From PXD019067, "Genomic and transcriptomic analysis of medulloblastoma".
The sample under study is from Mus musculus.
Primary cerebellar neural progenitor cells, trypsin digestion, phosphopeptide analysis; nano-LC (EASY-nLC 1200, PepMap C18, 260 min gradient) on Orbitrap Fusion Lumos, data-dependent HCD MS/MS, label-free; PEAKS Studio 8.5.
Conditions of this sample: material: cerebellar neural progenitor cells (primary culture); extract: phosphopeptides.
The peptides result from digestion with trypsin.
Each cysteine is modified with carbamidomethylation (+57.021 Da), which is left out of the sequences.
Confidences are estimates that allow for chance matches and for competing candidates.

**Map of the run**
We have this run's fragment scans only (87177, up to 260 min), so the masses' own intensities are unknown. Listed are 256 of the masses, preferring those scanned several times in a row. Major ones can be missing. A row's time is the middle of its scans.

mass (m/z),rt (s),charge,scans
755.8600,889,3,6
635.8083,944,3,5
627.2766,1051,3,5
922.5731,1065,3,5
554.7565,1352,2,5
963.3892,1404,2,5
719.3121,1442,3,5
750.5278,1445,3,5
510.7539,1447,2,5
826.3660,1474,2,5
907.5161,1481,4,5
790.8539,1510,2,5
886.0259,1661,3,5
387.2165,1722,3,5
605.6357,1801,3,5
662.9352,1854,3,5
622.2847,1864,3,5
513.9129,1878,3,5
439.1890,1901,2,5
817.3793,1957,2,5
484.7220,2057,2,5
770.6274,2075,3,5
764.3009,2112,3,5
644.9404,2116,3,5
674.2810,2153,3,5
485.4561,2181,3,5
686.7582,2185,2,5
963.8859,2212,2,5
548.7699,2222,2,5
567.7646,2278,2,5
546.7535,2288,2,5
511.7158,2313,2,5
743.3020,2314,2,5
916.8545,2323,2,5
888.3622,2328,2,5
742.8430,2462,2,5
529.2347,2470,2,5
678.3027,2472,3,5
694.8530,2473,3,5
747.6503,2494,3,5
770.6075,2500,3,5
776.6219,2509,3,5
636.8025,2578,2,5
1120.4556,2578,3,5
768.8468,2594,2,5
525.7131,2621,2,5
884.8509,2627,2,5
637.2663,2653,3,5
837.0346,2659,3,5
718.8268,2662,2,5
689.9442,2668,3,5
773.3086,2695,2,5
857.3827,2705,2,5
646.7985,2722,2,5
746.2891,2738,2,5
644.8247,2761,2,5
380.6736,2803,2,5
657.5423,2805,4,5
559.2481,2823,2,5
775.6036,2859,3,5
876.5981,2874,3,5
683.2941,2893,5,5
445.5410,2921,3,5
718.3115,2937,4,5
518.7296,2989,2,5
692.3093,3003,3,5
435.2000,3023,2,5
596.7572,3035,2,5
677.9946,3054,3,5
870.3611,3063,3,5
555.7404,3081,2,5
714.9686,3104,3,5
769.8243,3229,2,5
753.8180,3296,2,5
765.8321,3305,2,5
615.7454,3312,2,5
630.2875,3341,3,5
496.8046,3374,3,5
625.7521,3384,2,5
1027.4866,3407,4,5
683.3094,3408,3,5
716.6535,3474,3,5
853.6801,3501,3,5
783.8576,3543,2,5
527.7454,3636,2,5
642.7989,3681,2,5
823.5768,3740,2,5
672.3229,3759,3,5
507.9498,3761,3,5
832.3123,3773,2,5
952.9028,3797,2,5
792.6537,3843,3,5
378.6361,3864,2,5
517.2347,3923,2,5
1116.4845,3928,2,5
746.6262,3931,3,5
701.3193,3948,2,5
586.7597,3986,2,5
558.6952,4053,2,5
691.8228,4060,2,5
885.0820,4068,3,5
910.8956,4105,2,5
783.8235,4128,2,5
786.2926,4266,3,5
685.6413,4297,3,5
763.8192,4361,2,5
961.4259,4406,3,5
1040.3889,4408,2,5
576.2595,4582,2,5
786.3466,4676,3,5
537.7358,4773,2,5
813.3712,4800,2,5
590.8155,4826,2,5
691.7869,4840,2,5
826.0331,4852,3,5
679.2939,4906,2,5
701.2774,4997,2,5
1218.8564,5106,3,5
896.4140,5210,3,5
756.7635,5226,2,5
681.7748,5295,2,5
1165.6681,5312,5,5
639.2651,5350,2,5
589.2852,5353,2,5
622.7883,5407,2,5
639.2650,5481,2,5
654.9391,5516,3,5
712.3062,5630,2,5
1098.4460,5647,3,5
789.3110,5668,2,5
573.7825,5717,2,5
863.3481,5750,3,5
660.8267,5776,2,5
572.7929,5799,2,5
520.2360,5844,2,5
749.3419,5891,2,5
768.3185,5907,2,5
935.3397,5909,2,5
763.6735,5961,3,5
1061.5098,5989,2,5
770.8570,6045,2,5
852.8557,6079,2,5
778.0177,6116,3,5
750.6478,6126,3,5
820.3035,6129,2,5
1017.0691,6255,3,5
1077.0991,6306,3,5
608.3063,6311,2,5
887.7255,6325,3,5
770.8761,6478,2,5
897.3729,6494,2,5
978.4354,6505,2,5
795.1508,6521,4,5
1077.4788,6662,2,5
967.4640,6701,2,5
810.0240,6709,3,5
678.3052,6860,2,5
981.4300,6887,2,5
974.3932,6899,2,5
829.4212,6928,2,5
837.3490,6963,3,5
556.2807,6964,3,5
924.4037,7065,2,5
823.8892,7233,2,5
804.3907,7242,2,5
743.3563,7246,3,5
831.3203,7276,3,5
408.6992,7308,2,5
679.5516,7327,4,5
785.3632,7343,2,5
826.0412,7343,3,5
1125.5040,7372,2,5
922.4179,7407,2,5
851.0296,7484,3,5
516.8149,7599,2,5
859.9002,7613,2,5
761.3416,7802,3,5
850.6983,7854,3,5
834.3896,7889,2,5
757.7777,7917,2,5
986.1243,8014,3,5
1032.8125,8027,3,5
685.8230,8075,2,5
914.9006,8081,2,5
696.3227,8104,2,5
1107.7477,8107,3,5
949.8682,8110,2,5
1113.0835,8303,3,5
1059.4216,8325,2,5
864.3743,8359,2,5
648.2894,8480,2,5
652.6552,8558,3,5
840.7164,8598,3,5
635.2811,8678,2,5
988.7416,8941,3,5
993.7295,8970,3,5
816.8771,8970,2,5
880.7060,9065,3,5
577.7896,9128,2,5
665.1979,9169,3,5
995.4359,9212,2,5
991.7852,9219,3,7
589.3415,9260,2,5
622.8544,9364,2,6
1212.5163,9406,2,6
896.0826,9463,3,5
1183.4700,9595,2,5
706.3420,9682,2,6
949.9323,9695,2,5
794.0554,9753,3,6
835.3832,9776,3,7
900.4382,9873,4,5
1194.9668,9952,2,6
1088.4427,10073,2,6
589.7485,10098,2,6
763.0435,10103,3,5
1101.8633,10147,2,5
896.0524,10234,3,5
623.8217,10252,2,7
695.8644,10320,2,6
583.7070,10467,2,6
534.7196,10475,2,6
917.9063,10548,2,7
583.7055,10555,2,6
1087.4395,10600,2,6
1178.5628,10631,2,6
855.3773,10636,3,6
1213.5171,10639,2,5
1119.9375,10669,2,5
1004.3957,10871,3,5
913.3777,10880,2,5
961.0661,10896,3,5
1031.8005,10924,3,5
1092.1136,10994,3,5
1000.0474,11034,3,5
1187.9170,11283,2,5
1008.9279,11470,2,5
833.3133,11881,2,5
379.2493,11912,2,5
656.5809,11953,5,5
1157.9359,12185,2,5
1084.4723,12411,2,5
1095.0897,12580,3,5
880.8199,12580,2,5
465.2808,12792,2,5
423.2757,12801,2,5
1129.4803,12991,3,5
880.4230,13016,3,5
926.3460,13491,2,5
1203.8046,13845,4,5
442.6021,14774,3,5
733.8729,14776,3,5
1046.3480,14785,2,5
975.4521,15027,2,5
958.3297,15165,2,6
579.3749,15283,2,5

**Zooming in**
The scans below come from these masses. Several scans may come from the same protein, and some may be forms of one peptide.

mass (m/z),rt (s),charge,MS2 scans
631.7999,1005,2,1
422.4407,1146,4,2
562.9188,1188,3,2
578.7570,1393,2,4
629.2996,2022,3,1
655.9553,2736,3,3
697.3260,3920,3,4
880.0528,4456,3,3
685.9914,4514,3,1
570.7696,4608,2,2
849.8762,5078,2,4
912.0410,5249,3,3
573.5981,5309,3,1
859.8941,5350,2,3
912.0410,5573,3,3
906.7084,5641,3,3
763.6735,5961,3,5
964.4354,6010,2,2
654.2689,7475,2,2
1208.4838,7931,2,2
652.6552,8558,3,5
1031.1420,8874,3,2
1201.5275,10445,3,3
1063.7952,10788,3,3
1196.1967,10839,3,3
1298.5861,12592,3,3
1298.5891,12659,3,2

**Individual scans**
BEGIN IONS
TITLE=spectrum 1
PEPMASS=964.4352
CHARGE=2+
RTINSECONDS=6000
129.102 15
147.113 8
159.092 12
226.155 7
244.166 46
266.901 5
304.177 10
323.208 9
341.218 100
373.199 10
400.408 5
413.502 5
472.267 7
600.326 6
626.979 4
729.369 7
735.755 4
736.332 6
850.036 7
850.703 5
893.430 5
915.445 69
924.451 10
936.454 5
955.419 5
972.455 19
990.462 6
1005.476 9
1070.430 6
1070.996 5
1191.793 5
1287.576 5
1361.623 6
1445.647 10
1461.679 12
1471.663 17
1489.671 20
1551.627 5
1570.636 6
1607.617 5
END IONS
Potential peptides:
1) RFS(ph)VQEQDWETTPPK (prob. 0.99)
Source protein: Ribosomal RNA small subunit methyltransferase NEP1 (Emg1, O35130)
Peak identities:
147.113,y1
244.166,y2
341.218,y3
304.177,b2
1070.430,b8
129.102,y1-H2O
226.155,y2-H2O
323.208,y3-H2O
373.199,b3-H3PO4
472.267,b4-H3PO4
600.326,b5-H3PO4
729.369,b6-H3PO4
972.455,b8-H3PO4
1287.576,b10-H3PO4
1489.671,b12-H3PO4
915.445,prec-H3PO4²⁺
159.092,imm W

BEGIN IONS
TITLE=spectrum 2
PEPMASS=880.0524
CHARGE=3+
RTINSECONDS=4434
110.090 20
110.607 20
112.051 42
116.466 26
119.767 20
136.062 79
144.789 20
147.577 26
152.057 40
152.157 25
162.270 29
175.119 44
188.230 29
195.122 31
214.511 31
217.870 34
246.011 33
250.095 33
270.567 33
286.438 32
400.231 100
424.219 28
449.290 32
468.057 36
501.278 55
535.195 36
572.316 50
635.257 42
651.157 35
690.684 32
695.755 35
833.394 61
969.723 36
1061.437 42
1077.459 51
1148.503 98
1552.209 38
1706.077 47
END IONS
Potential peptides:
1) SGT(ph)PPRPGSVTNMQADECTATPQR (prob. 0.40)
2) S(ph)GTPPRPGSVTNMQADECTATPQR (prob. 0.25)
3) SGTPPRPGS(ph)VTNMQADECTATPQR (prob. 0.15)
4) SGTPPRPGSVT(ph)NMQADECTATPQR (prob. 0.05)
Too few site-determining ions to place the modification firmly.
Source protein: Serine/arginine repetitive matrix protein 2 (Srrm2, Q8BTI8)
Peak identities, assuming the first:
175.119,y1
400.231,y3
501.278,y4
572.316,y5
833.394,y7
1077.459,y9
1148.503,y10

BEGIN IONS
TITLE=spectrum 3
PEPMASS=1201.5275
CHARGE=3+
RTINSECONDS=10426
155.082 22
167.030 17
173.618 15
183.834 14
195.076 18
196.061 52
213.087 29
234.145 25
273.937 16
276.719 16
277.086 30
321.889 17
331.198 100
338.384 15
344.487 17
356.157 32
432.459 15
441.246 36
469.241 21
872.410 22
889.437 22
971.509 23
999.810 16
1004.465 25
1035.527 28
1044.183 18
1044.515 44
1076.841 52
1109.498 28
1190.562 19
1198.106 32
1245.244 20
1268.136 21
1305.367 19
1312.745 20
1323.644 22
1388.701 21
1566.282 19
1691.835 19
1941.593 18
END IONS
Potential peptides:
1) EM(ox)PGS(ph)NIESS(ph)PEVEERPAVLSALDQSQSQPSK (prob. 0.45)
2) EM(ox)PGSNIES(ph)S(ph)PEVEERPAVLSALDQSQSQPSK (prob. 0.30)
3) EM(ox)PGS(ph)NIES(ph)SPEVEERPAVLSALDQSQSQPSK (prob. 0.15)
Too few site-determining ions to place the modification firmly.
Source protein: Serine/arginine repetitive matrix protein 2 (Srrm2, Q8BTI8)
Peak identities, assuming the first:
234.145,y2
331.198,y3
889.437,y8
1004.465,y9
1388.701,y13
1035.527,y19²⁺
1198.106,y22²⁺
1109.498,y30³⁺
277.086,b2
441.246,y4-H2O
872.410,y8-NH3
213.087,b2-CH4SO

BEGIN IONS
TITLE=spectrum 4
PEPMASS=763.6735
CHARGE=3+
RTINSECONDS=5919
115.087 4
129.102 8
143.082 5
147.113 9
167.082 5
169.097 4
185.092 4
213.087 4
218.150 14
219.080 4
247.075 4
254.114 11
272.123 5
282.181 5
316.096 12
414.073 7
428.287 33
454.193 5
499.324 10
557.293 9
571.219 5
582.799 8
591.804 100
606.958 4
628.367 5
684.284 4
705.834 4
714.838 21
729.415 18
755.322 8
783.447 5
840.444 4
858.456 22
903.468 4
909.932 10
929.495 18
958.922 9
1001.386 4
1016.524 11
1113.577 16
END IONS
Potential peptides:
1) AAETPAVASCWSGPQVS(ph)PEHK (prob. 0.85)
2) something unlisted (prob. 0.15)
Source protein: Serine/arginine repetitive matrix protein 2 (Srrm2, Q8BTI8)
Peak identities:
147.113,y1
958.922,y17²⁺
143.082,b2
272.123,b3
129.102,y1-H2O
903.468,y8-H3PO4
909.932,y17-H3PO4²⁺
254.114,b3-H2O
115.087,a2

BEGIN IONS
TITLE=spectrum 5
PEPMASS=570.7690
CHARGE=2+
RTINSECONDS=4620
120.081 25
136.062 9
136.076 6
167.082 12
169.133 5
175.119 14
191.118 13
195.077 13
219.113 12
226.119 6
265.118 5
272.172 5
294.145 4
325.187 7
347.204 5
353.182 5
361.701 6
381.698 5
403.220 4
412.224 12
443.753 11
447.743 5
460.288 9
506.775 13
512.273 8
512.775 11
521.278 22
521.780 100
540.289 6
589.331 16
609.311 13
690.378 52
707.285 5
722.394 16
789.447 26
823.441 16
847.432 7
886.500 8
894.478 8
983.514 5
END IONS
Potential peptides:
1) SS(ph)PVTELTAR (prob. 0.80)
2) S(ph)SPVTELTAR (prob. 0.20)
Too few site-determining ions to place the modification firmly.
Source protein: Serine/arginine repetitive matrix protein 2 (Srrm2, Q8BTI8)
Peak identities, assuming the first:
175.119,y1
347.204,y3
460.288,y4
589.331,y5
690.378,y6
789.447,y7
886.500,y8
443.753,y8²⁺
353.182,b4-H3PO4
521.780,prec-H3PO4²⁺

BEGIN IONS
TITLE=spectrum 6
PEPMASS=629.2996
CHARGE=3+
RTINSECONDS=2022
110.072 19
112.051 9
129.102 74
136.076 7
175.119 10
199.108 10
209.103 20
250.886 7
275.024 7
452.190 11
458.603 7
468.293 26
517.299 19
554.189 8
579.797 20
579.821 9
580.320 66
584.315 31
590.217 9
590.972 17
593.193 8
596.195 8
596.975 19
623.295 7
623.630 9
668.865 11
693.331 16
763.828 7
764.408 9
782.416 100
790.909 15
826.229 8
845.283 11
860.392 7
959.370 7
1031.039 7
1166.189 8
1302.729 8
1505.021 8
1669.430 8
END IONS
Potential peptides:
1) HASSS(ph)PESLKPTPAPGSR (prob. 0.55)
2) HAS(ph)SSPESLKPTPAPGSR (prob. 0.15)
3) HASS(ph)SPESLKPTPAPGSR (prob. 0.15)
Too few site-determining ions to place the modification firmly.
Source protein: Serine/arginine repetitive matrix protein 2 (Srrm2, Q8BTI8)
Peak identities, assuming the first:
175.119,y1
584.315,y6
782.416,y8
668.865,y13²⁺
209.103,b2
764.408,y8-H2O
452.190,b5-H3PO4
845.283,b8-H2O
623.295,prec-H2O³⁺
110.072,imm H
623.630,prec-H2O³⁺ iso1

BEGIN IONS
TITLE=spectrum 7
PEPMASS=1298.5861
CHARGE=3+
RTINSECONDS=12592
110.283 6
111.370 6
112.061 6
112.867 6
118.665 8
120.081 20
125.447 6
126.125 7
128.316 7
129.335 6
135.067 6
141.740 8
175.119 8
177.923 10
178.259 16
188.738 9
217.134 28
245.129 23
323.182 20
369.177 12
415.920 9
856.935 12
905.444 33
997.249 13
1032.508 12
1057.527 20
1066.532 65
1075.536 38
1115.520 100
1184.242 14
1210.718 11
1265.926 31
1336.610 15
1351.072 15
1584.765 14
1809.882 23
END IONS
Potential peptides:
1) FPPSTPSEVLS(ph)PTEDPRS(ph)PPACSSSSSSLFSAVVAR (prob. 0.20)
2) FPPST(ph)PSEVLSPTEDPRS(ph)PPACSSSSSSLFSAVVAR (prob. 0.10)
3) FPPS(ph)TPSEVLSPTEDPRS(ph)PPACSSSSSSLFSAVVAR (prob. 0.05)
4) FPPSTPS(ph)EVLSPTEDPRS(ph)PPACSSSSSSLFSAVVAR (prob. 0.05)
5) something unlisted (prob. 0.60)
Too few site-determining ions to place the modification firmly.
Source protein: ETS domain-containing transcription factor ERF (Erf, P70459), if the peptide is right
Peak identities, assuming the first:
175.119,y1
1809.882,y18
905.444,y18²⁺
1115.520,y21²⁺
1336.610,y25²⁺
245.129,b2
1066.532,y21-H3PO4²⁺
217.134,a2
1265.926,prec-H3PO4³⁺
120.081,imm F

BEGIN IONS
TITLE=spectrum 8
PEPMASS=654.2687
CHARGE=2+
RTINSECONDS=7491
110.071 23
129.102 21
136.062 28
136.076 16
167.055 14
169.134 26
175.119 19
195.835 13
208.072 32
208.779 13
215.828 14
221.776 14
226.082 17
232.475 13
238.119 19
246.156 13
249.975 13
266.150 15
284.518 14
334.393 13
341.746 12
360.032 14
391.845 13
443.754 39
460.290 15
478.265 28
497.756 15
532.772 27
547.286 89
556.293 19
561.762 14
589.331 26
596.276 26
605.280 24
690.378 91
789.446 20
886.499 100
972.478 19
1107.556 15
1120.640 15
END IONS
Potential peptides:
1) SS(ph)S(ph)PVTELTAR (prob. 0.65)
2) S(ph)SS(ph)PVTELTAR (prob. 0.30)
Too few site-determining ions to place the modification firmly.
Source protein: Serine/arginine repetitive matrix protein 2 (Srrm2, Q8BTI8)
Peak identities, assuming the first:
175.119,y1
246.156,y2
460.290,y4
589.331,y5
690.378,y6
789.446,y7
886.499,y8
443.754,y8²⁺
478.265,y9-H3PO4²⁺
561.762,y10-H3PO4²⁺
605.280,prec-H3PO4²⁺

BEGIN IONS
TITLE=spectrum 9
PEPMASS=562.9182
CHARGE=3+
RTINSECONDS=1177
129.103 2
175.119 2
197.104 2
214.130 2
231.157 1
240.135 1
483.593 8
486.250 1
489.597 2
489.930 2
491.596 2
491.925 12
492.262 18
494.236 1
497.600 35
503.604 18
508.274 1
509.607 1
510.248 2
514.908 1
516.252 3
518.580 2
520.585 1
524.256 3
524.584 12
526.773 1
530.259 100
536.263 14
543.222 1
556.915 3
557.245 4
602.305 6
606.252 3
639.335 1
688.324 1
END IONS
Potential peptides:
1) GRS(ph)RS(ph)PQRPGWSR (prob. 0.90)
Source protein: Serine/arginine repetitive matrix protein 2 (Srrm2, Q8BTI8)
Peak identities:
175.119,y1
602.305,y5
492.262,y8²⁺
214.130,b2
543.222,b8²⁺
526.773,y9-H3PO4²⁺
688.324,y11-H3PO4²⁺
197.104,b2-NH3
606.252,b5-H3PO4
494.236,b8-H3PO4²⁺
530.259,prec-H3PO4³⁺
556.915,prec-H2O³⁺
557.245,prec-NH3³⁺

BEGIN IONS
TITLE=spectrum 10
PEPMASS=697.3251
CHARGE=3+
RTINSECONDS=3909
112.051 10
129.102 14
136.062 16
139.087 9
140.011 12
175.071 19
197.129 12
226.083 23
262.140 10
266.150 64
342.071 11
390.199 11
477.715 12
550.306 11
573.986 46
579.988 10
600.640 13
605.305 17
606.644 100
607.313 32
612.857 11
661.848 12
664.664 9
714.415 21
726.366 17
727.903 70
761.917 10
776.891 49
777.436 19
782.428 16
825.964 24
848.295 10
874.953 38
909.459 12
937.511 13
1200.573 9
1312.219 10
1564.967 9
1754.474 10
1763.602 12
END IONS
Potential peptides:
1) SSS(ph)PVTELTARS(ph)PVKQDK (prob. 0.85)
2) SSS(ph)PVTELT(ph)ARSPVKQDK (prob. 0.10)
Too few site-determining ions to place the modification firmly.
Source protein: Serine/arginine repetitive matrix protein 2 (Srrm2, Q8BTI8)
Peak identities, assuming the first:
262.140,y2
390.199,y3
714.415,y6
605.305,y10²⁺
661.848,y11²⁺
726.366,y12²⁺
776.891,y13²⁺
874.953,y15²⁺
175.071,b2
342.071,b3
129.102,y1-H2O
612.857,y11-H3PO4²⁺
727.903,y13-H3PO4²⁺
777.436,y14-H3PO4²⁺
825.964,y15-H3PO4²⁺
909.459,y16-H3PO4²⁺
664.664,prec-H3PO4³⁺
197.129,int PV

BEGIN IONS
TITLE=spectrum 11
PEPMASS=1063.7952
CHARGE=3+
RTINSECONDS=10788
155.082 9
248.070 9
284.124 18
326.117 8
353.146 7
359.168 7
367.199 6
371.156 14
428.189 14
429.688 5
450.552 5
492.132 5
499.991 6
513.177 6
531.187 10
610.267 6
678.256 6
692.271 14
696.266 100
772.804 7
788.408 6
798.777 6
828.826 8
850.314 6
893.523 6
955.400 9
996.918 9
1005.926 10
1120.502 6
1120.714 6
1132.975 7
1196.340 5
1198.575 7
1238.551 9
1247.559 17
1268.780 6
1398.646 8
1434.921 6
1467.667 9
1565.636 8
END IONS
Potential peptides:
1) SRDS(ph)PTGSSGSFHLCPGVTPSSIVPGESCF (prob. 0.80)
2) something unlisted (prob. 0.20)
Source protein: Serine/arginine repetitive matrix protein 2 (Srrm2, Q8BTI8), if the peptide is right
Peak identities:
326.117,y2
696.266,y6
359.168,b3
692.271,b13²⁺
828.826,b15²⁺
955.400,b18²⁺
1005.926,b19²⁺
1247.559,b24²⁺
678.256,y6-H2O
428.189,b4-H3PO4
850.314,b8-H2O
1398.646,b14-H3PO4
996.918,b19-H2O²⁺
1132.975,b22-NH3²⁺
1198.575,b24-H3PO4²⁺
1238.551,b24-H2O²⁺
155.082,int PG
248.070,int SC
284.124,int PGE
371.156,int PGES
531.187,int PGESC

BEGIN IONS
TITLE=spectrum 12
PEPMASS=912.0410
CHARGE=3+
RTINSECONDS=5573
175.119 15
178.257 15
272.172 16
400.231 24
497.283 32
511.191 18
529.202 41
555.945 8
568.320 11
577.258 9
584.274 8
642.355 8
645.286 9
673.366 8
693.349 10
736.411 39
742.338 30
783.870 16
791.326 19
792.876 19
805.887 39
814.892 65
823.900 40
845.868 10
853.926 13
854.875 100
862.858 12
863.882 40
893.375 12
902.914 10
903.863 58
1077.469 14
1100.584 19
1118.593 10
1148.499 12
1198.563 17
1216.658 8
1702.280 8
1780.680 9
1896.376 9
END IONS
Potential peptides:
1) S(ph)GT(ph)PPRPGSVTNM(ox)QADECTATPQR (prob. 0.25)
2) SGT(ph)PPRPGS(ph)VTNM(ox)QADECTATPQR (prob. 0.15)
3) SGT(ph)PPRPGSVT(ph)NM(ox)QADECTATPQR (prob. 0.10)
4) S(ph)GTPPRPGS(ph)VTNM(ox)QADECTATPQR (prob. 0.05)
5) something unlisted (prob. 0.45)
Too few site-determining ions to place the modification firmly.
Source protein: Serine/arginine repetitive matrix protein 2 (Srrm2, Q8BTI8), if the peptide is right
Peak identities, assuming the first:
175.119,y1
400.231,y3
673.366,y6
1077.469,y9
1148.499,y10

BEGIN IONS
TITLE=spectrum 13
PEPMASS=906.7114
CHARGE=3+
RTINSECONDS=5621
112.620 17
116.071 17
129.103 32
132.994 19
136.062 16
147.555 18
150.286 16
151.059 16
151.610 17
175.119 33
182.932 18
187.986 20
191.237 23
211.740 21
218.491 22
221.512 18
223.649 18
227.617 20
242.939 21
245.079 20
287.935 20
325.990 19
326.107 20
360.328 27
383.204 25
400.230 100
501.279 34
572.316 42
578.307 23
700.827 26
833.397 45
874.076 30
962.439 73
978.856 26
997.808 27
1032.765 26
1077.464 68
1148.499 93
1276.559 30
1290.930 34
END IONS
Potential peptides:
1) SGT(ph)PPRPGS(ph)VTNMQADECTATPQR (prob. 0.35)
2) SGT(ph)PPRPGSVT(ph)NMQADECTATPQR (prob. 0.25)
3) S(ph)GTPPRPGS(ph)VTNMQADECTATPQR (prob. 0.10)
4) S(ph)GTPPRPGSVT(ph)NMQADECTATPQR (prob. 0.05)
5) something unlisted (prob. 0.25)
Too few site-determining ions to place the modification firmly.
Source protein: Serine/arginine repetitive matrix protein 2 (Srrm2, Q8BTI8)
Peak identities, assuming the first:
175.119,y1
400.230,y3
501.279,y4
572.316,y5
833.397,y7
962.439,y8
1077.464,y9
1148.499,y10
1276.559,y11
383.204,y3-NH3
578.307,b6-H3PO4
245.079,int DE

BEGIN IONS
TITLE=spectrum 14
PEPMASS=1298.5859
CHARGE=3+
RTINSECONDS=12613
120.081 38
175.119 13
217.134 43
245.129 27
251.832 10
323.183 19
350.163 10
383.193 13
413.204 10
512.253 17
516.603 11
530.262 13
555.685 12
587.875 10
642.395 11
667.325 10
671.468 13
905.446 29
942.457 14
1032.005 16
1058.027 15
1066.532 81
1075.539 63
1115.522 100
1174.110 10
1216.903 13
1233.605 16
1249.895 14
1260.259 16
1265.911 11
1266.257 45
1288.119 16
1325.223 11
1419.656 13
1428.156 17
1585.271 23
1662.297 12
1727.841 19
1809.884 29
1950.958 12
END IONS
Potential peptides:
1) FPPSTPSEVLS(ph)PTEDPRS(ph)PPACSSSSSSLFSAVVAR (prob. 0.30)
2) FPPSTPSEVLS(ph)PTEDPRSPPACSSSSSSLFS(ph)AVVAR (prob. 0.10)
3) something unlisted (prob. 0.60)
Too few site-determining ions to place the modification firmly.
Source protein: ETS domain-containing transcription factor ERF (Erf, P70459), if the peptide is right
Peak identities, assuming the first:
175.119,y1
1809.884,y18
905.446,y18²⁺
1115.522,y21²⁺
245.129,b2
530.262,b5
942.457,b9
1066.532,y21-H3PO4²⁺
512.253,b5-H2O
217.134,a2
383.193,int PPST
413.204,int PSEV
120.081,imm F

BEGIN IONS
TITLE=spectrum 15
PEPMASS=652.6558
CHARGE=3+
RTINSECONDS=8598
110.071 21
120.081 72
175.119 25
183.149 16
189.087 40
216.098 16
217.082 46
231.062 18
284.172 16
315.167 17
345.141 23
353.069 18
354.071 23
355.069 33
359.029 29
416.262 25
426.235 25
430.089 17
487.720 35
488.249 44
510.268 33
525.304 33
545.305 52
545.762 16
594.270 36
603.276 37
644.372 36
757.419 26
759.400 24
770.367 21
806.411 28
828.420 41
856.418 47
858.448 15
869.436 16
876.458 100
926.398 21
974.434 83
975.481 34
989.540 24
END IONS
Potential peptides:
1) SEQPLSQVLPSLS(ph)PEHK (prob. 0.80)
2) SEQPLSQVLPS(ph)LSPEHK (prob. 0.05)
Too few site-determining ions to place the modification firmly.
Source protein: Serine/arginine repetitive matrix protein 2 (Srrm2, Q8BTI8)
Peak identities, assuming the first:
284.172,y2
510.268,y4
974.434,y8
487.720,y8²⁺
806.411,y14²⁺
217.082,b2
345.141,b3
770.367,b7
869.436,b8
876.458,y8-H3PO4
989.540,y9-H3PO4
757.419,y14-H3PO4²⁺
189.087,a2
216.098,int SQ
315.167,int SQV
426.235,int QPLS
525.304,int PLSQV
110.071,imm H

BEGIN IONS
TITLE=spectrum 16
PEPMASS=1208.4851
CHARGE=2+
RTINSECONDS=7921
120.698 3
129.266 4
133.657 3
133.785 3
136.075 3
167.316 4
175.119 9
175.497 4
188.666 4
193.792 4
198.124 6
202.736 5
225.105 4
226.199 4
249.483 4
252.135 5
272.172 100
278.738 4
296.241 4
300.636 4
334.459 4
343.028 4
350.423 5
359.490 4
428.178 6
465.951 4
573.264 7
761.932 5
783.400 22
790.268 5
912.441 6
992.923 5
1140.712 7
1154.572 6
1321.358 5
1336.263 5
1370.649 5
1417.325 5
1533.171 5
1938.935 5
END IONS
Potential peptides:
1) GSVSDCS(ph)DGTSELEEPLGEDPR (prob. 0.40)
2) GSVS(ph)DCSDGTSELEEPLGEDPR (prob. 0.25)
3) GS(ph)VSDCSDGTSELEEPLGEDPR (prob. 0.10)
4) GSVSDCSDGT(ph)SELEEPLGEDPR (prob. 0.10)
Too few site-determining ions to place the modification firmly.
Source protein: ETS domain-containing transcription factor ERF (Erf, P70459)
Peak identities, assuming the first:
175.119,y1
272.172,y2
573.264,y5
783.400,y7
912.441,y8
1154.572,y10
1370.649,y12
428.178,b5-H2O
790.268,b8-H3PO4

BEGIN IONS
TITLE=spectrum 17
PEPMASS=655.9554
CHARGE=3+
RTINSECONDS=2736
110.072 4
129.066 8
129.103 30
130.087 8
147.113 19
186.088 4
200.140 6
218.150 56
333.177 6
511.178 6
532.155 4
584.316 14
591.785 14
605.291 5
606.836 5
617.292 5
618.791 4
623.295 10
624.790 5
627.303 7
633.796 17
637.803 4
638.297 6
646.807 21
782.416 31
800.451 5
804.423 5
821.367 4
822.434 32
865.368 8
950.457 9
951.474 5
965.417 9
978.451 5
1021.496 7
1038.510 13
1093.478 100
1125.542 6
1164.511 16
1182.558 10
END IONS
Potential peptides:
1) HASS(ph)S(ph)PESLKPTPAPGSR (prob. 0.20)
2) HAS(ph)SS(ph)PESLKPTPAPGSR (prob. 0.20)
3) HASSS(ph)PES(ph)LKPTPAPGSR (prob. 0.10)
4) something unlisted (prob. 0.50)
Too few site-determining ions to place the modification firmly.
Source protein: Serine/arginine repetitive matrix protein 2 (Srrm2, Q8BTI8), if the peptide is right
Peak identities, assuming the first:
584.316,y6
782.416,y8
532.155,b5-H3PO4
623.295,prec-H3PO4³⁺
110.072,imm H

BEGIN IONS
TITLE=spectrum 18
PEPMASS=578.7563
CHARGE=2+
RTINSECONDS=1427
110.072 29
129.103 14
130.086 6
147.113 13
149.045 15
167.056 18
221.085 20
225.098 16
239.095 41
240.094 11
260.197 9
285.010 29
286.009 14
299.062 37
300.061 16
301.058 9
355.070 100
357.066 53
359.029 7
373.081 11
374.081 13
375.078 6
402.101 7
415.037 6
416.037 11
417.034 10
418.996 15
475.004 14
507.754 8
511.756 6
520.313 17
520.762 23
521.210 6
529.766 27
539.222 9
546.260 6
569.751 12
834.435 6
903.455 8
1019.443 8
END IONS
Potential peptides:
1) HSGSTS(ph)PYLK (prob. 0.65)
2) HSGS(ph)TSPYLK (prob. 0.25)
3) HSGST(ph)SPYLK (prob. 0.10)
Too few site-determining ions to place the modification firmly.
Source protein: Serine/arginine repetitive matrix protein 2 (Srrm2, Q8BTI8)
Peak identities, assuming the first:
147.113,y1
260.197,y2
520.313,y4
1019.443,y9
225.098,b2
129.103,y1-H2O
130.086,y1-NH3
834.435,y8-H3PO4
539.222,b6-H3PO4
529.766,prec-H3PO4²⁺
569.751,prec-H2O²⁺
110.072,imm H

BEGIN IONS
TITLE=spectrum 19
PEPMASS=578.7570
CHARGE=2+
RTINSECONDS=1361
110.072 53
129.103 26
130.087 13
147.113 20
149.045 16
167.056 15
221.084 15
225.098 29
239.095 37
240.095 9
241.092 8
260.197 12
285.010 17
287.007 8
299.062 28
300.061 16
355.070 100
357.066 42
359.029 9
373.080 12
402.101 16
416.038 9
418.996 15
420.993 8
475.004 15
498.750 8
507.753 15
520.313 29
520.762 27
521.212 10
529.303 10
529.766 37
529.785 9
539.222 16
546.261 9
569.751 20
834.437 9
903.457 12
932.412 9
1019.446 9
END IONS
Potential peptides:
1) HSGSTS(ph)PYLK (prob. 0.70)
2) HSGS(ph)TSPYLK (prob. 0.15)
3) HSGST(ph)SPYLK (prob. 0.10)
Too few site-determining ions to place the modification firmly.
Source protein: Serine/arginine repetitive matrix protein 2 (Srrm2, Q8BTI8)
Peak identities, assuming the first:
147.113,y1
260.197,y2
520.313,y4
932.412,y8
1019.446,y9
225.098,b2
129.103,y1-H2O
130.087,y1-NH3
834.437,y8-H3PO4
539.222,b6-H3PO4
529.766,prec-H3PO4²⁺
569.751,prec-H2O²⁺
110.072,imm H

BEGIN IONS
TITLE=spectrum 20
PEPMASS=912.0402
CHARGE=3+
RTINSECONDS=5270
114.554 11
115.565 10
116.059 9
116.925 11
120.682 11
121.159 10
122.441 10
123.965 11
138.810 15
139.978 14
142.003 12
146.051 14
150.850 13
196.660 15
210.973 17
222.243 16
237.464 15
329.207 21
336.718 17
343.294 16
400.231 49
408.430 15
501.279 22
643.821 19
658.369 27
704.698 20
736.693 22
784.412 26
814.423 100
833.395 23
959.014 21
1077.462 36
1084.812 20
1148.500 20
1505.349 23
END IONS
Potential peptides:
1) S(ph)GT(ph)PPRPGSVTNM(ox)QADECTATPQR (prob. 0.20)
2) SGT(ph)PPRPGS(ph)VTNM(ox)QADECTATPQR (prob. 0.15)
3) SGT(ph)PPRPGSVT(ph)NM(ox)QADECTATPQR (prob. 0.10)
4) S(ph)GTPPRPGS(ph)VTNM(ox)QADECTATPQR (prob. 0.05)
5) something unlisted (prob. 0.50)
Too few site-determining ions to place the modification firmly.
Source protein: Serine/arginine repetitive matrix protein 2 (Srrm2, Q8BTI8), if the peptide is right
Peak identities, assuming the first:
400.231,y3
501.279,y4
833.395,y7
1077.462,y9
1148.500,y10

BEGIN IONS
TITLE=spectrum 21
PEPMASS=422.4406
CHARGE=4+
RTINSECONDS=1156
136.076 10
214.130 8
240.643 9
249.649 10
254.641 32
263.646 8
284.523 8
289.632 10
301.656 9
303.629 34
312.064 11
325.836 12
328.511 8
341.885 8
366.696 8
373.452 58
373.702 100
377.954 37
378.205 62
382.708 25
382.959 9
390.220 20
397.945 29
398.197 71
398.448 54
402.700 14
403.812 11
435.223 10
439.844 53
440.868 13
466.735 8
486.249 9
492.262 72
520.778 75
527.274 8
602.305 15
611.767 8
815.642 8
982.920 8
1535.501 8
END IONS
Same neutral mass as scan 9, in a different charge state and at about the same time. Recurring here: scan 9's b2, y5 and y8²⁺.
Potential peptides:
1) GRS(ph)RS(ph)PQRPGWSR (prob. 0.90)
Source protein: Serine/arginine repetitive matrix protein 2 (Srrm2, Q8BTI8)
Peak identities:
602.305,y5
301.656,y5²⁺
492.262,y8²⁺
328.511,y8³⁺
214.130,b2
435.223,y7-NH3²⁺
303.629,b5-H3PO4²⁺
397.945,prec-H3PO4⁴⁺

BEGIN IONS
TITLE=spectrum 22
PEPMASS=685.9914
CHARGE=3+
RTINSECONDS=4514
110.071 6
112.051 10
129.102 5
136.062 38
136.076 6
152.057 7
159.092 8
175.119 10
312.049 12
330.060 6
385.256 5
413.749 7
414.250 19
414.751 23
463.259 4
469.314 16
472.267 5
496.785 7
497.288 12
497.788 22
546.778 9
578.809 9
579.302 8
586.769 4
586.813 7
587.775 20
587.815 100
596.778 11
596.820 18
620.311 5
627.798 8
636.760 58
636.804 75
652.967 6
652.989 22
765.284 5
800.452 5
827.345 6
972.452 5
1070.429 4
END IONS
Potential peptides:
1) RFS(ph)VQEQDWETTPPKK (prob. 0.90)
Source protein: Ribosomal RNA small subunit methyltransferase NEP1 (Emg1, O35130)
Peak identities:
469.314,y4
800.452,y7
827.345,b6
1070.429,b8
129.102,y1-H2O
472.267,b4-H3PO4
972.452,b8-H3PO4
159.092,imm W

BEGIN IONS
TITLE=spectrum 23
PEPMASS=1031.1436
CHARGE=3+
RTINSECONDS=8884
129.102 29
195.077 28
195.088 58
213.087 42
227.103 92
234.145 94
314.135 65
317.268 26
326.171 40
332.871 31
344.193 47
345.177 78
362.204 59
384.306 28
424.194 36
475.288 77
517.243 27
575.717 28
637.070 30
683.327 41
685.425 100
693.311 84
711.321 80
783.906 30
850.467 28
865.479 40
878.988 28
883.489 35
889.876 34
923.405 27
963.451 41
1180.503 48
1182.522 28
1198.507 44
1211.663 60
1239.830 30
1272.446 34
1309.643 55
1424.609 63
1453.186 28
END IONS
Potential peptides:
1) GHTQTWPDTSSPEVMQTQVES(ph)PLLQSK (prob. 0.90)
Source protein: Serine/arginine repetitive matrix protein 2 (Srrm2, Q8BTI8)
Peak identities:
234.145,y2
362.204,y3
475.288,y4
685.425,y6
1309.643,y11
195.088,b2
424.194,b4
711.321,b6
923.405,b8
1198.507,b11
1424.609,b13
129.102,y1-H2O
344.193,y3-H2O
345.177,y3-NH3
883.489,y8-H3PO4
963.451,y8-H2O
1211.663,y11-H3PO4
693.311,b6-H2O
1180.503,b11-H2O
683.327,a6
213.087,int PD
227.103,int PE
314.135,int PDT
326.171,int PEV
517.243,int TQTW

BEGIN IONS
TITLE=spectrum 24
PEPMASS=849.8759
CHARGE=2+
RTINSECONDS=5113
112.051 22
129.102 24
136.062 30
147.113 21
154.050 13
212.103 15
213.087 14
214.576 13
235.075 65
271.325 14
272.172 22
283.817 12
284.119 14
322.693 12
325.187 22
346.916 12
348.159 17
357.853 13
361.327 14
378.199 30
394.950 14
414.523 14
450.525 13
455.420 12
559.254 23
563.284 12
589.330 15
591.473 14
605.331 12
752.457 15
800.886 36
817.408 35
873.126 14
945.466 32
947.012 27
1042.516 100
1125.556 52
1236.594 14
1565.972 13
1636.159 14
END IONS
Potential peptides:
1) SM(ox)LQT(ph)PPDQNLSGSK (prob. 0.99)
Source protein: Serine/arginine repetitive matrix protein 2 (Srrm2, Q8BTI8)
Peak identities:
147.113,y1
378.199,y4
605.331,y6
945.466,y9
1042.516,y10
235.075,b2
348.159,b3
129.102,y1-H2O
1125.556,y11-H3PO4
563.284,y11-H3PO4²⁺
559.254,b5-H3PO4
800.886,prec-H3PO4²⁺
213.087,int PD

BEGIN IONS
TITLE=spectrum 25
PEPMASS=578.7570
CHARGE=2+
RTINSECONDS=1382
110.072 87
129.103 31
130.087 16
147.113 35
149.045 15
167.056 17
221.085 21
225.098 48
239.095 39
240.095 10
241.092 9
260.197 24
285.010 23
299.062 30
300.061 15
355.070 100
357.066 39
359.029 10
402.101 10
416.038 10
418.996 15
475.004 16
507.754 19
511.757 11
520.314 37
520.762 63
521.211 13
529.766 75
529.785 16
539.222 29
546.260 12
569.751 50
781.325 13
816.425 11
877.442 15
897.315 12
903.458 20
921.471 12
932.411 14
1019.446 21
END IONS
Potential peptides:
1) HSGSTS(ph)PYLK (prob. 0.70)
2) HSGS(ph)TSPYLK (prob. 0.20)
3) HSGST(ph)SPYLK (prob. 0.10)
Too few site-determining ions to place the modification firmly.
Source protein: Serine/arginine repetitive matrix protein 2 (Srrm2, Q8BTI8)
Peak identities, assuming the first:
147.113,y1
260.197,y2
520.314,y4
932.411,y8
1019.446,y9
225.098,b2
897.315,b8
129.103,y1-H2O
130.087,y1-NH3
921.471,y9-H3PO4
539.222,b6-H3PO4
529.766,prec-H3PO4²⁺
569.751,prec-H2O²⁺
110.072,imm H

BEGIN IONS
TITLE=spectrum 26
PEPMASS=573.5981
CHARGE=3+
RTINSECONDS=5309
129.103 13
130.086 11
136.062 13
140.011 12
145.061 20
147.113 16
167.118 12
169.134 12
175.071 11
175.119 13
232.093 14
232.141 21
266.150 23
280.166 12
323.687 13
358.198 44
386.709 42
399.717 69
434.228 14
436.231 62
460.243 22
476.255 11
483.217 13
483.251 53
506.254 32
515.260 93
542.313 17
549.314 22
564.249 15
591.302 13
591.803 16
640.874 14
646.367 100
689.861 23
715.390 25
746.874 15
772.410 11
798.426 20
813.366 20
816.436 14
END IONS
Compared with scan 10, the neutral mass is about 371.18 Da lighter. The peaks in common include that scan's b2. Moved by the same mass, divided by the ion's charge: that scan's y11²⁺ to 476.255 (y8²⁺ here), y13²⁺ to 591.302 (y10²⁺ here).
Potential peptides:
1) SSS(ph)PVTELTARS(ph)PVK (prob. 0.70)
2) SSS(ph)PVTELT(ph)ARSPVK (prob. 0.10)
3) something unlisted (prob. 0.20)
Too few site-determining ions to place the modification firmly.
Source protein: Serine/arginine repetitive matrix protein 2 (Srrm2, Q8BTI8), if the peptide is right
Peak identities, assuming the first:
147.113,y1
476.255,y8²⁺
591.302,y10²⁺
175.071,b2
129.103,y1-H2O
130.086,y1-NH3
542.313,y10-H3PO4²⁺
591.803,y10²⁺ iso1

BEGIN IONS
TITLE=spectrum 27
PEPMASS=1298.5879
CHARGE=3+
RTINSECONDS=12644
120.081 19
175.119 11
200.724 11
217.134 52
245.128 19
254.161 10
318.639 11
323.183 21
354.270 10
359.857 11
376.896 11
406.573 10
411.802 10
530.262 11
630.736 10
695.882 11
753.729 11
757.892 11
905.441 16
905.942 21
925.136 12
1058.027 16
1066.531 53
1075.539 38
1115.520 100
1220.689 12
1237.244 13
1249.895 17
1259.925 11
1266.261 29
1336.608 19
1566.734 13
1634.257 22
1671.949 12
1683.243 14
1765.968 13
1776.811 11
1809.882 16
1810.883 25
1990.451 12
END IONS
Potential peptides:
1) FPPSTPSEVLS(ph)PTEDPRS(ph)PPACSSSSSSLFSAVVAR (prob. 0.20)
2) FPPSTPSEVLS(ph)PTEDPRSPPACSSSSSSLFS(ph)AVVAR (prob. 0.10)
3) FPPSTPS(ph)EVLSPTEDPRS(ph)PPACSSSSSSLFSAVVAR (prob. 0.05)
4) something unlisted (prob. 0.65)
Too few site-determining ions to place the modification firmly.
Source protein: ETS domain-containing transcription factor ERF (Erf, P70459), if the peptide is right
Peak identities, assuming the first:
175.119,y1
1809.882,y18
905.441,y18²⁺
1115.520,y21²⁺
1336.608,y25²⁺
245.128,b2
530.262,b5
1066.531,y21-H3PO4²⁺
1566.734,b15-H3PO4
217.134,a2
254.161,int PR
120.081,imm F
905.942,y18²⁺ iso1
1810.883,y18 iso1

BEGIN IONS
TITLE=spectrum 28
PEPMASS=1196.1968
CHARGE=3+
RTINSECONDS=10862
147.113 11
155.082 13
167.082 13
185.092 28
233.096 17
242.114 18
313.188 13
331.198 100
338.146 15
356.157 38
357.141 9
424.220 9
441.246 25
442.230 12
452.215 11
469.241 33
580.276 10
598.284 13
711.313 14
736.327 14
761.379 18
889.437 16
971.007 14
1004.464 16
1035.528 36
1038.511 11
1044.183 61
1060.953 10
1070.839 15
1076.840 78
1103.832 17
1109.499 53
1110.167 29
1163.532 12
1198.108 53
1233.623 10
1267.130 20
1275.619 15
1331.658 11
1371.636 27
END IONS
Potential peptides:
1) EMPGS(ph)NIESS(ph)PEVEERPAVLSALDQSQSQPSK (prob. 0.50)
2) EMPGSNIES(ph)S(ph)PEVEERPAVLSALDQSQSQPSK (prob. 0.25)
3) EMPGS(ph)NIES(ph)SPEVEERPAVLSALDQSQSQPSK (prob. 0.15)
Too few site-determining ions to place the modification firmly.
Source protein: Serine/arginine repetitive matrix protein 2 (Srrm2, Q8BTI8)
Peak identities, assuming the first:
147.113,y1
331.198,y3
761.379,y7
889.437,y8
1004.464,y9
1275.619,y12
971.007,y18²⁺
1035.528,y19²⁺
1198.108,y22²⁺
1109.499,y30³⁺
313.188,y3-H2O
441.246,y4-H2O
442.230,y4-NH3
711.313,b7-H3PO4
233.096,a2
1163.532,prec-H3PO4³⁺

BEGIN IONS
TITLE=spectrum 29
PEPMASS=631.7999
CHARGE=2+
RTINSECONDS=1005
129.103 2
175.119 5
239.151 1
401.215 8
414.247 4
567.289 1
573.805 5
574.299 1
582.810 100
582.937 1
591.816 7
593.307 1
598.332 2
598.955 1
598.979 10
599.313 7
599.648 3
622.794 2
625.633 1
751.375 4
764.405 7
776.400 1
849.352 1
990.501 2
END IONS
Potential peptides:
1) SAVRPSPS(ph)PER (prob. 0.90)
Source protein: Serine/arginine repetitive matrix protein 2 (Srrm2, Q8BTI8)
Peak identities:
175.119,y1
401.215,y3
849.352,y7
414.247,b4
598.332,b6
567.289,y5-H3PO4
751.375,y7-H3PO4
764.405,b8-H3PO4
990.501,b10-H3PO4
582.810,prec-H3PO4²⁺
622.794,prec-H2O²⁺

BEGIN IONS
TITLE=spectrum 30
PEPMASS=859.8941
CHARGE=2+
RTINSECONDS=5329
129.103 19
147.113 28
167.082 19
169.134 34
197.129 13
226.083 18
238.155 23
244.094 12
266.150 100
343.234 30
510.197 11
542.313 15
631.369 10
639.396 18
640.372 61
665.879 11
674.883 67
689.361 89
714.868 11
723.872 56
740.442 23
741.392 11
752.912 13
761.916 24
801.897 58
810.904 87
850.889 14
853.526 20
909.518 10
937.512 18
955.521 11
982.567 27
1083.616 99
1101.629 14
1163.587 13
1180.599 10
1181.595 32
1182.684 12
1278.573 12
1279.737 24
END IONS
Potential peptides:
1) SSS(ph)PVTELTARS(ph)PVK (prob. 0.95)
Source protein: Serine/arginine repetitive matrix protein 2 (Srrm2, Q8BTI8)
Peak identities:
147.113,y1
343.234,y3
1181.595,y10
689.361,y12²⁺
129.103,y1-H2O
639.396,y6-H3PO4
740.442,y7-H3PO4
853.526,y8-H3PO4
982.567,y9-H3PO4
1083.616,y10-H3PO4
1163.587,y10-H2O
542.313,y10-H3PO4²⁺
1182.684,y11-H3PO4
1279.737,y12-H3PO4
640.372,y12-H3PO4²⁺
723.872,y13-H3PO4²⁺
244.094,b3-H3PO4
1278.573,b12-H3PO4
810.904,prec-H3PO4²⁺
850.889,prec-H2O²⁺
169.134,int PV-CO
197.129,int PV

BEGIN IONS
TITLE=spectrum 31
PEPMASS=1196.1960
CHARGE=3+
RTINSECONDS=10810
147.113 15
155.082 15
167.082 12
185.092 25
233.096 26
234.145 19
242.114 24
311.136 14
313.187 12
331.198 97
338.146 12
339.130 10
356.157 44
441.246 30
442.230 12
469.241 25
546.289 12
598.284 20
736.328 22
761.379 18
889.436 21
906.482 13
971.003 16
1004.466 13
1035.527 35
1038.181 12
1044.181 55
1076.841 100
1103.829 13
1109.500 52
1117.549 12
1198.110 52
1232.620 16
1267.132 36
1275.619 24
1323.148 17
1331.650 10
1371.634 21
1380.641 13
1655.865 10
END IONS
Potential peptides:
1) EMPGSNIES(ph)S(ph)PEVEERPAVLSALDQSQSQPSK (prob. 0.70)
2) EMPGS(ph)NIESS(ph)PEVEERPAVLSALDQSQSQPSK (prob. 0.30)
Too few site-determining ions to place the modification firmly.
Source protein: Serine/arginine repetitive matrix protein 2 (Srrm2, Q8BTI8)
Peak identities, assuming the first:
147.113,y1
234.145,y2
331.198,y3
546.289,y5
761.379,y7
889.436,y8
1004.466,y9
1117.549,y10
1275.619,y12
1655.865,y16
906.482,y17²⁺
971.003,y18²⁺
1035.527,y19²⁺
1198.110,y22²⁺
1109.500,y30³⁺
313.187,y3-H2O
441.246,y4-H2O
442.230,y4-NH3
1232.620,y23-H3PO4²⁺
1380.641,y25-H3PO4²⁺
233.096,a2
155.082,int PG
167.082,int PS-H2O
185.092,int PS
242.114,int PGS
356.157,int PGSN
469.241,int PGSNI
598.284,int PGSNIE

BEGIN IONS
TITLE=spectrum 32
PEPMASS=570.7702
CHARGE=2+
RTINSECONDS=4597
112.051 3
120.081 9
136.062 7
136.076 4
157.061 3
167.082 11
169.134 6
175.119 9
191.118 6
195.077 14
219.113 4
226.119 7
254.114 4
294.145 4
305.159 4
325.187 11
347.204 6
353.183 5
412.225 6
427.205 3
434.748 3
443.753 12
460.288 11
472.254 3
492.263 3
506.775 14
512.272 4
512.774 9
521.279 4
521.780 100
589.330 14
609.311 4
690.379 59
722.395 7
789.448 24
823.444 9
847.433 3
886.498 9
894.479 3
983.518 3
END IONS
Potential peptides:
1) SS(ph)PVTELTAR (prob. 0.80)
2) S(ph)SPVTELTAR (prob. 0.15)
Too few site-determining ions to place the modification firmly.
Source protein: Serine/arginine repetitive matrix protein 2 (Srrm2, Q8BTI8)
Peak identities, assuming the first:
175.119,y1
347.204,y3
460.288,y4
589.330,y5
690.379,y6
789.448,y7
886.498,y8
443.753,y8²⁺
434.748,y8-H2O²⁺
157.061,b2-H3PO4
254.114,b3-H3PO4
353.183,b4-H3PO4
521.780,prec-H3PO4²⁺

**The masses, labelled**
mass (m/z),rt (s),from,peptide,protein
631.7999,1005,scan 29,SAVRPSPS(ph)PER,Srrm2
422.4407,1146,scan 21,GRS(ph)RS(ph)PQRPGWSR,Srrm2
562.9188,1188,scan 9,GRS(ph)RS(ph)PQRPGWSR,Srrm2
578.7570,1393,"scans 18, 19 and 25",HSGSTS(ph)PYLK (site uncertain),Srrm2
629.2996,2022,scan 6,HASSS(ph)PESLKPTPAPGSR (site uncertain),Srrm2
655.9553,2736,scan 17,HASS(ph)S(ph)PESLKPTPAPGSR (only a guess),"Srrm2, if the peptide is right"
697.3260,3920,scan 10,SSS(ph)PVTELTARS(ph)PVKQDK (site uncertain),Srrm2
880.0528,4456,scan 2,SGT(ph)PPRPGSVTNMQADECTATPQR (site uncertain),Srrm2
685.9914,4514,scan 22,RFS(ph)VQEQDWETTPPKK,Emg1
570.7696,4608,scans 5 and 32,SS(ph)PVTELTAR (site uncertain),Srrm2
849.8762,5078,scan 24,SM(ox)LQT(ph)PPDQNLSGSK,Srrm2
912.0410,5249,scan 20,S(ph)GT(ph)PPRPGSVTNM(ox)QADECTATPQR (only a guess),"Srrm2, if the peptide is right"
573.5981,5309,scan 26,SSS(ph)PVTELTARS(ph)PVK (uncertain),"Srrm2, if the peptide is right"
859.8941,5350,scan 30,SSS(ph)PVTELTARS(ph)PVK,Srrm2
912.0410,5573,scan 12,S(ph)GT(ph)PPRPGSVTNM(ox)QADECTATPQR (only a guess),"Srrm2, if the peptide is right"
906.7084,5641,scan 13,SGT(ph)PPRPGS(ph)VTNMQADECTATPQR (site uncertain),Srrm2
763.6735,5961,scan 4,AAETPAVASCWSGPQVS(ph)PEHK,Srrm2
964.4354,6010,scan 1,RFS(ph)VQEQDWETTPPK,Emg1
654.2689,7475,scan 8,SS(ph)S(ph)PVTELTAR (site uncertain),Srrm2
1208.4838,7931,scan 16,GSVSDCS(ph)DGTSELEEPLGEDPR (site uncertain),Erf
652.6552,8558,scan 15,SEQPLSQVLPSLS(ph)PEHK (site uncertain),Srrm2
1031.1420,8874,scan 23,GHTQTWPDTSSPEVMQTQVES(ph)PLLQSK,Srrm2
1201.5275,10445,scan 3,EM(ox)PGS(ph)NIESS(ph)PEVEERPAVLSALDQSQSQPSK (site uncertain),Srrm2
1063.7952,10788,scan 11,SRDS(ph)PTGSSGSFHLCPGVTPSSIVPGESCF (uncertain),"Srrm2, if the peptide is right"
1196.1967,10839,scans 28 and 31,EMPGSNIES(ph)S(ph)PEVEERPAVLSALDQSQSQPSK (site uncertain),Srrm2
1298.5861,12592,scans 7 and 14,FPPSTPSEVLS(ph)PTEDPRS(ph)PPACSSSSSSLFSAVVAR (only a guess),"Erf, if the peptide is right"
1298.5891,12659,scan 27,FPPSTPSEVLS(ph)PTEDPRS(ph)PPACSSSSSSLFSAVVAR (only a guess),"Erf, if the peptide is right"

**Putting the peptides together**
- Scans 1 and 22: 2 peptides of Ribosomal RNA small subunit methyltransferase NEP1 (Emg1, O35130). These scans cover residues 14-29 of its 244 residues.
- Scans 2, 3, 4, 5, 6, 8, 9, 10, 13, 15, 18, 19, 21, 23, 24, 25, 28, 29, 30, 31 and 32: 14 peptides of Serine/arginine repetitive matrix protein 2 (Srrm2, Q8BTI8). These scans cover residues 344-354, 431-448, 529-541, 821-844, 959-983, 1028-1054, 1066-1083 and 1204-1273 of its 2703 residues. Scans 11, 12, 17, 20 and 26 may belong here too.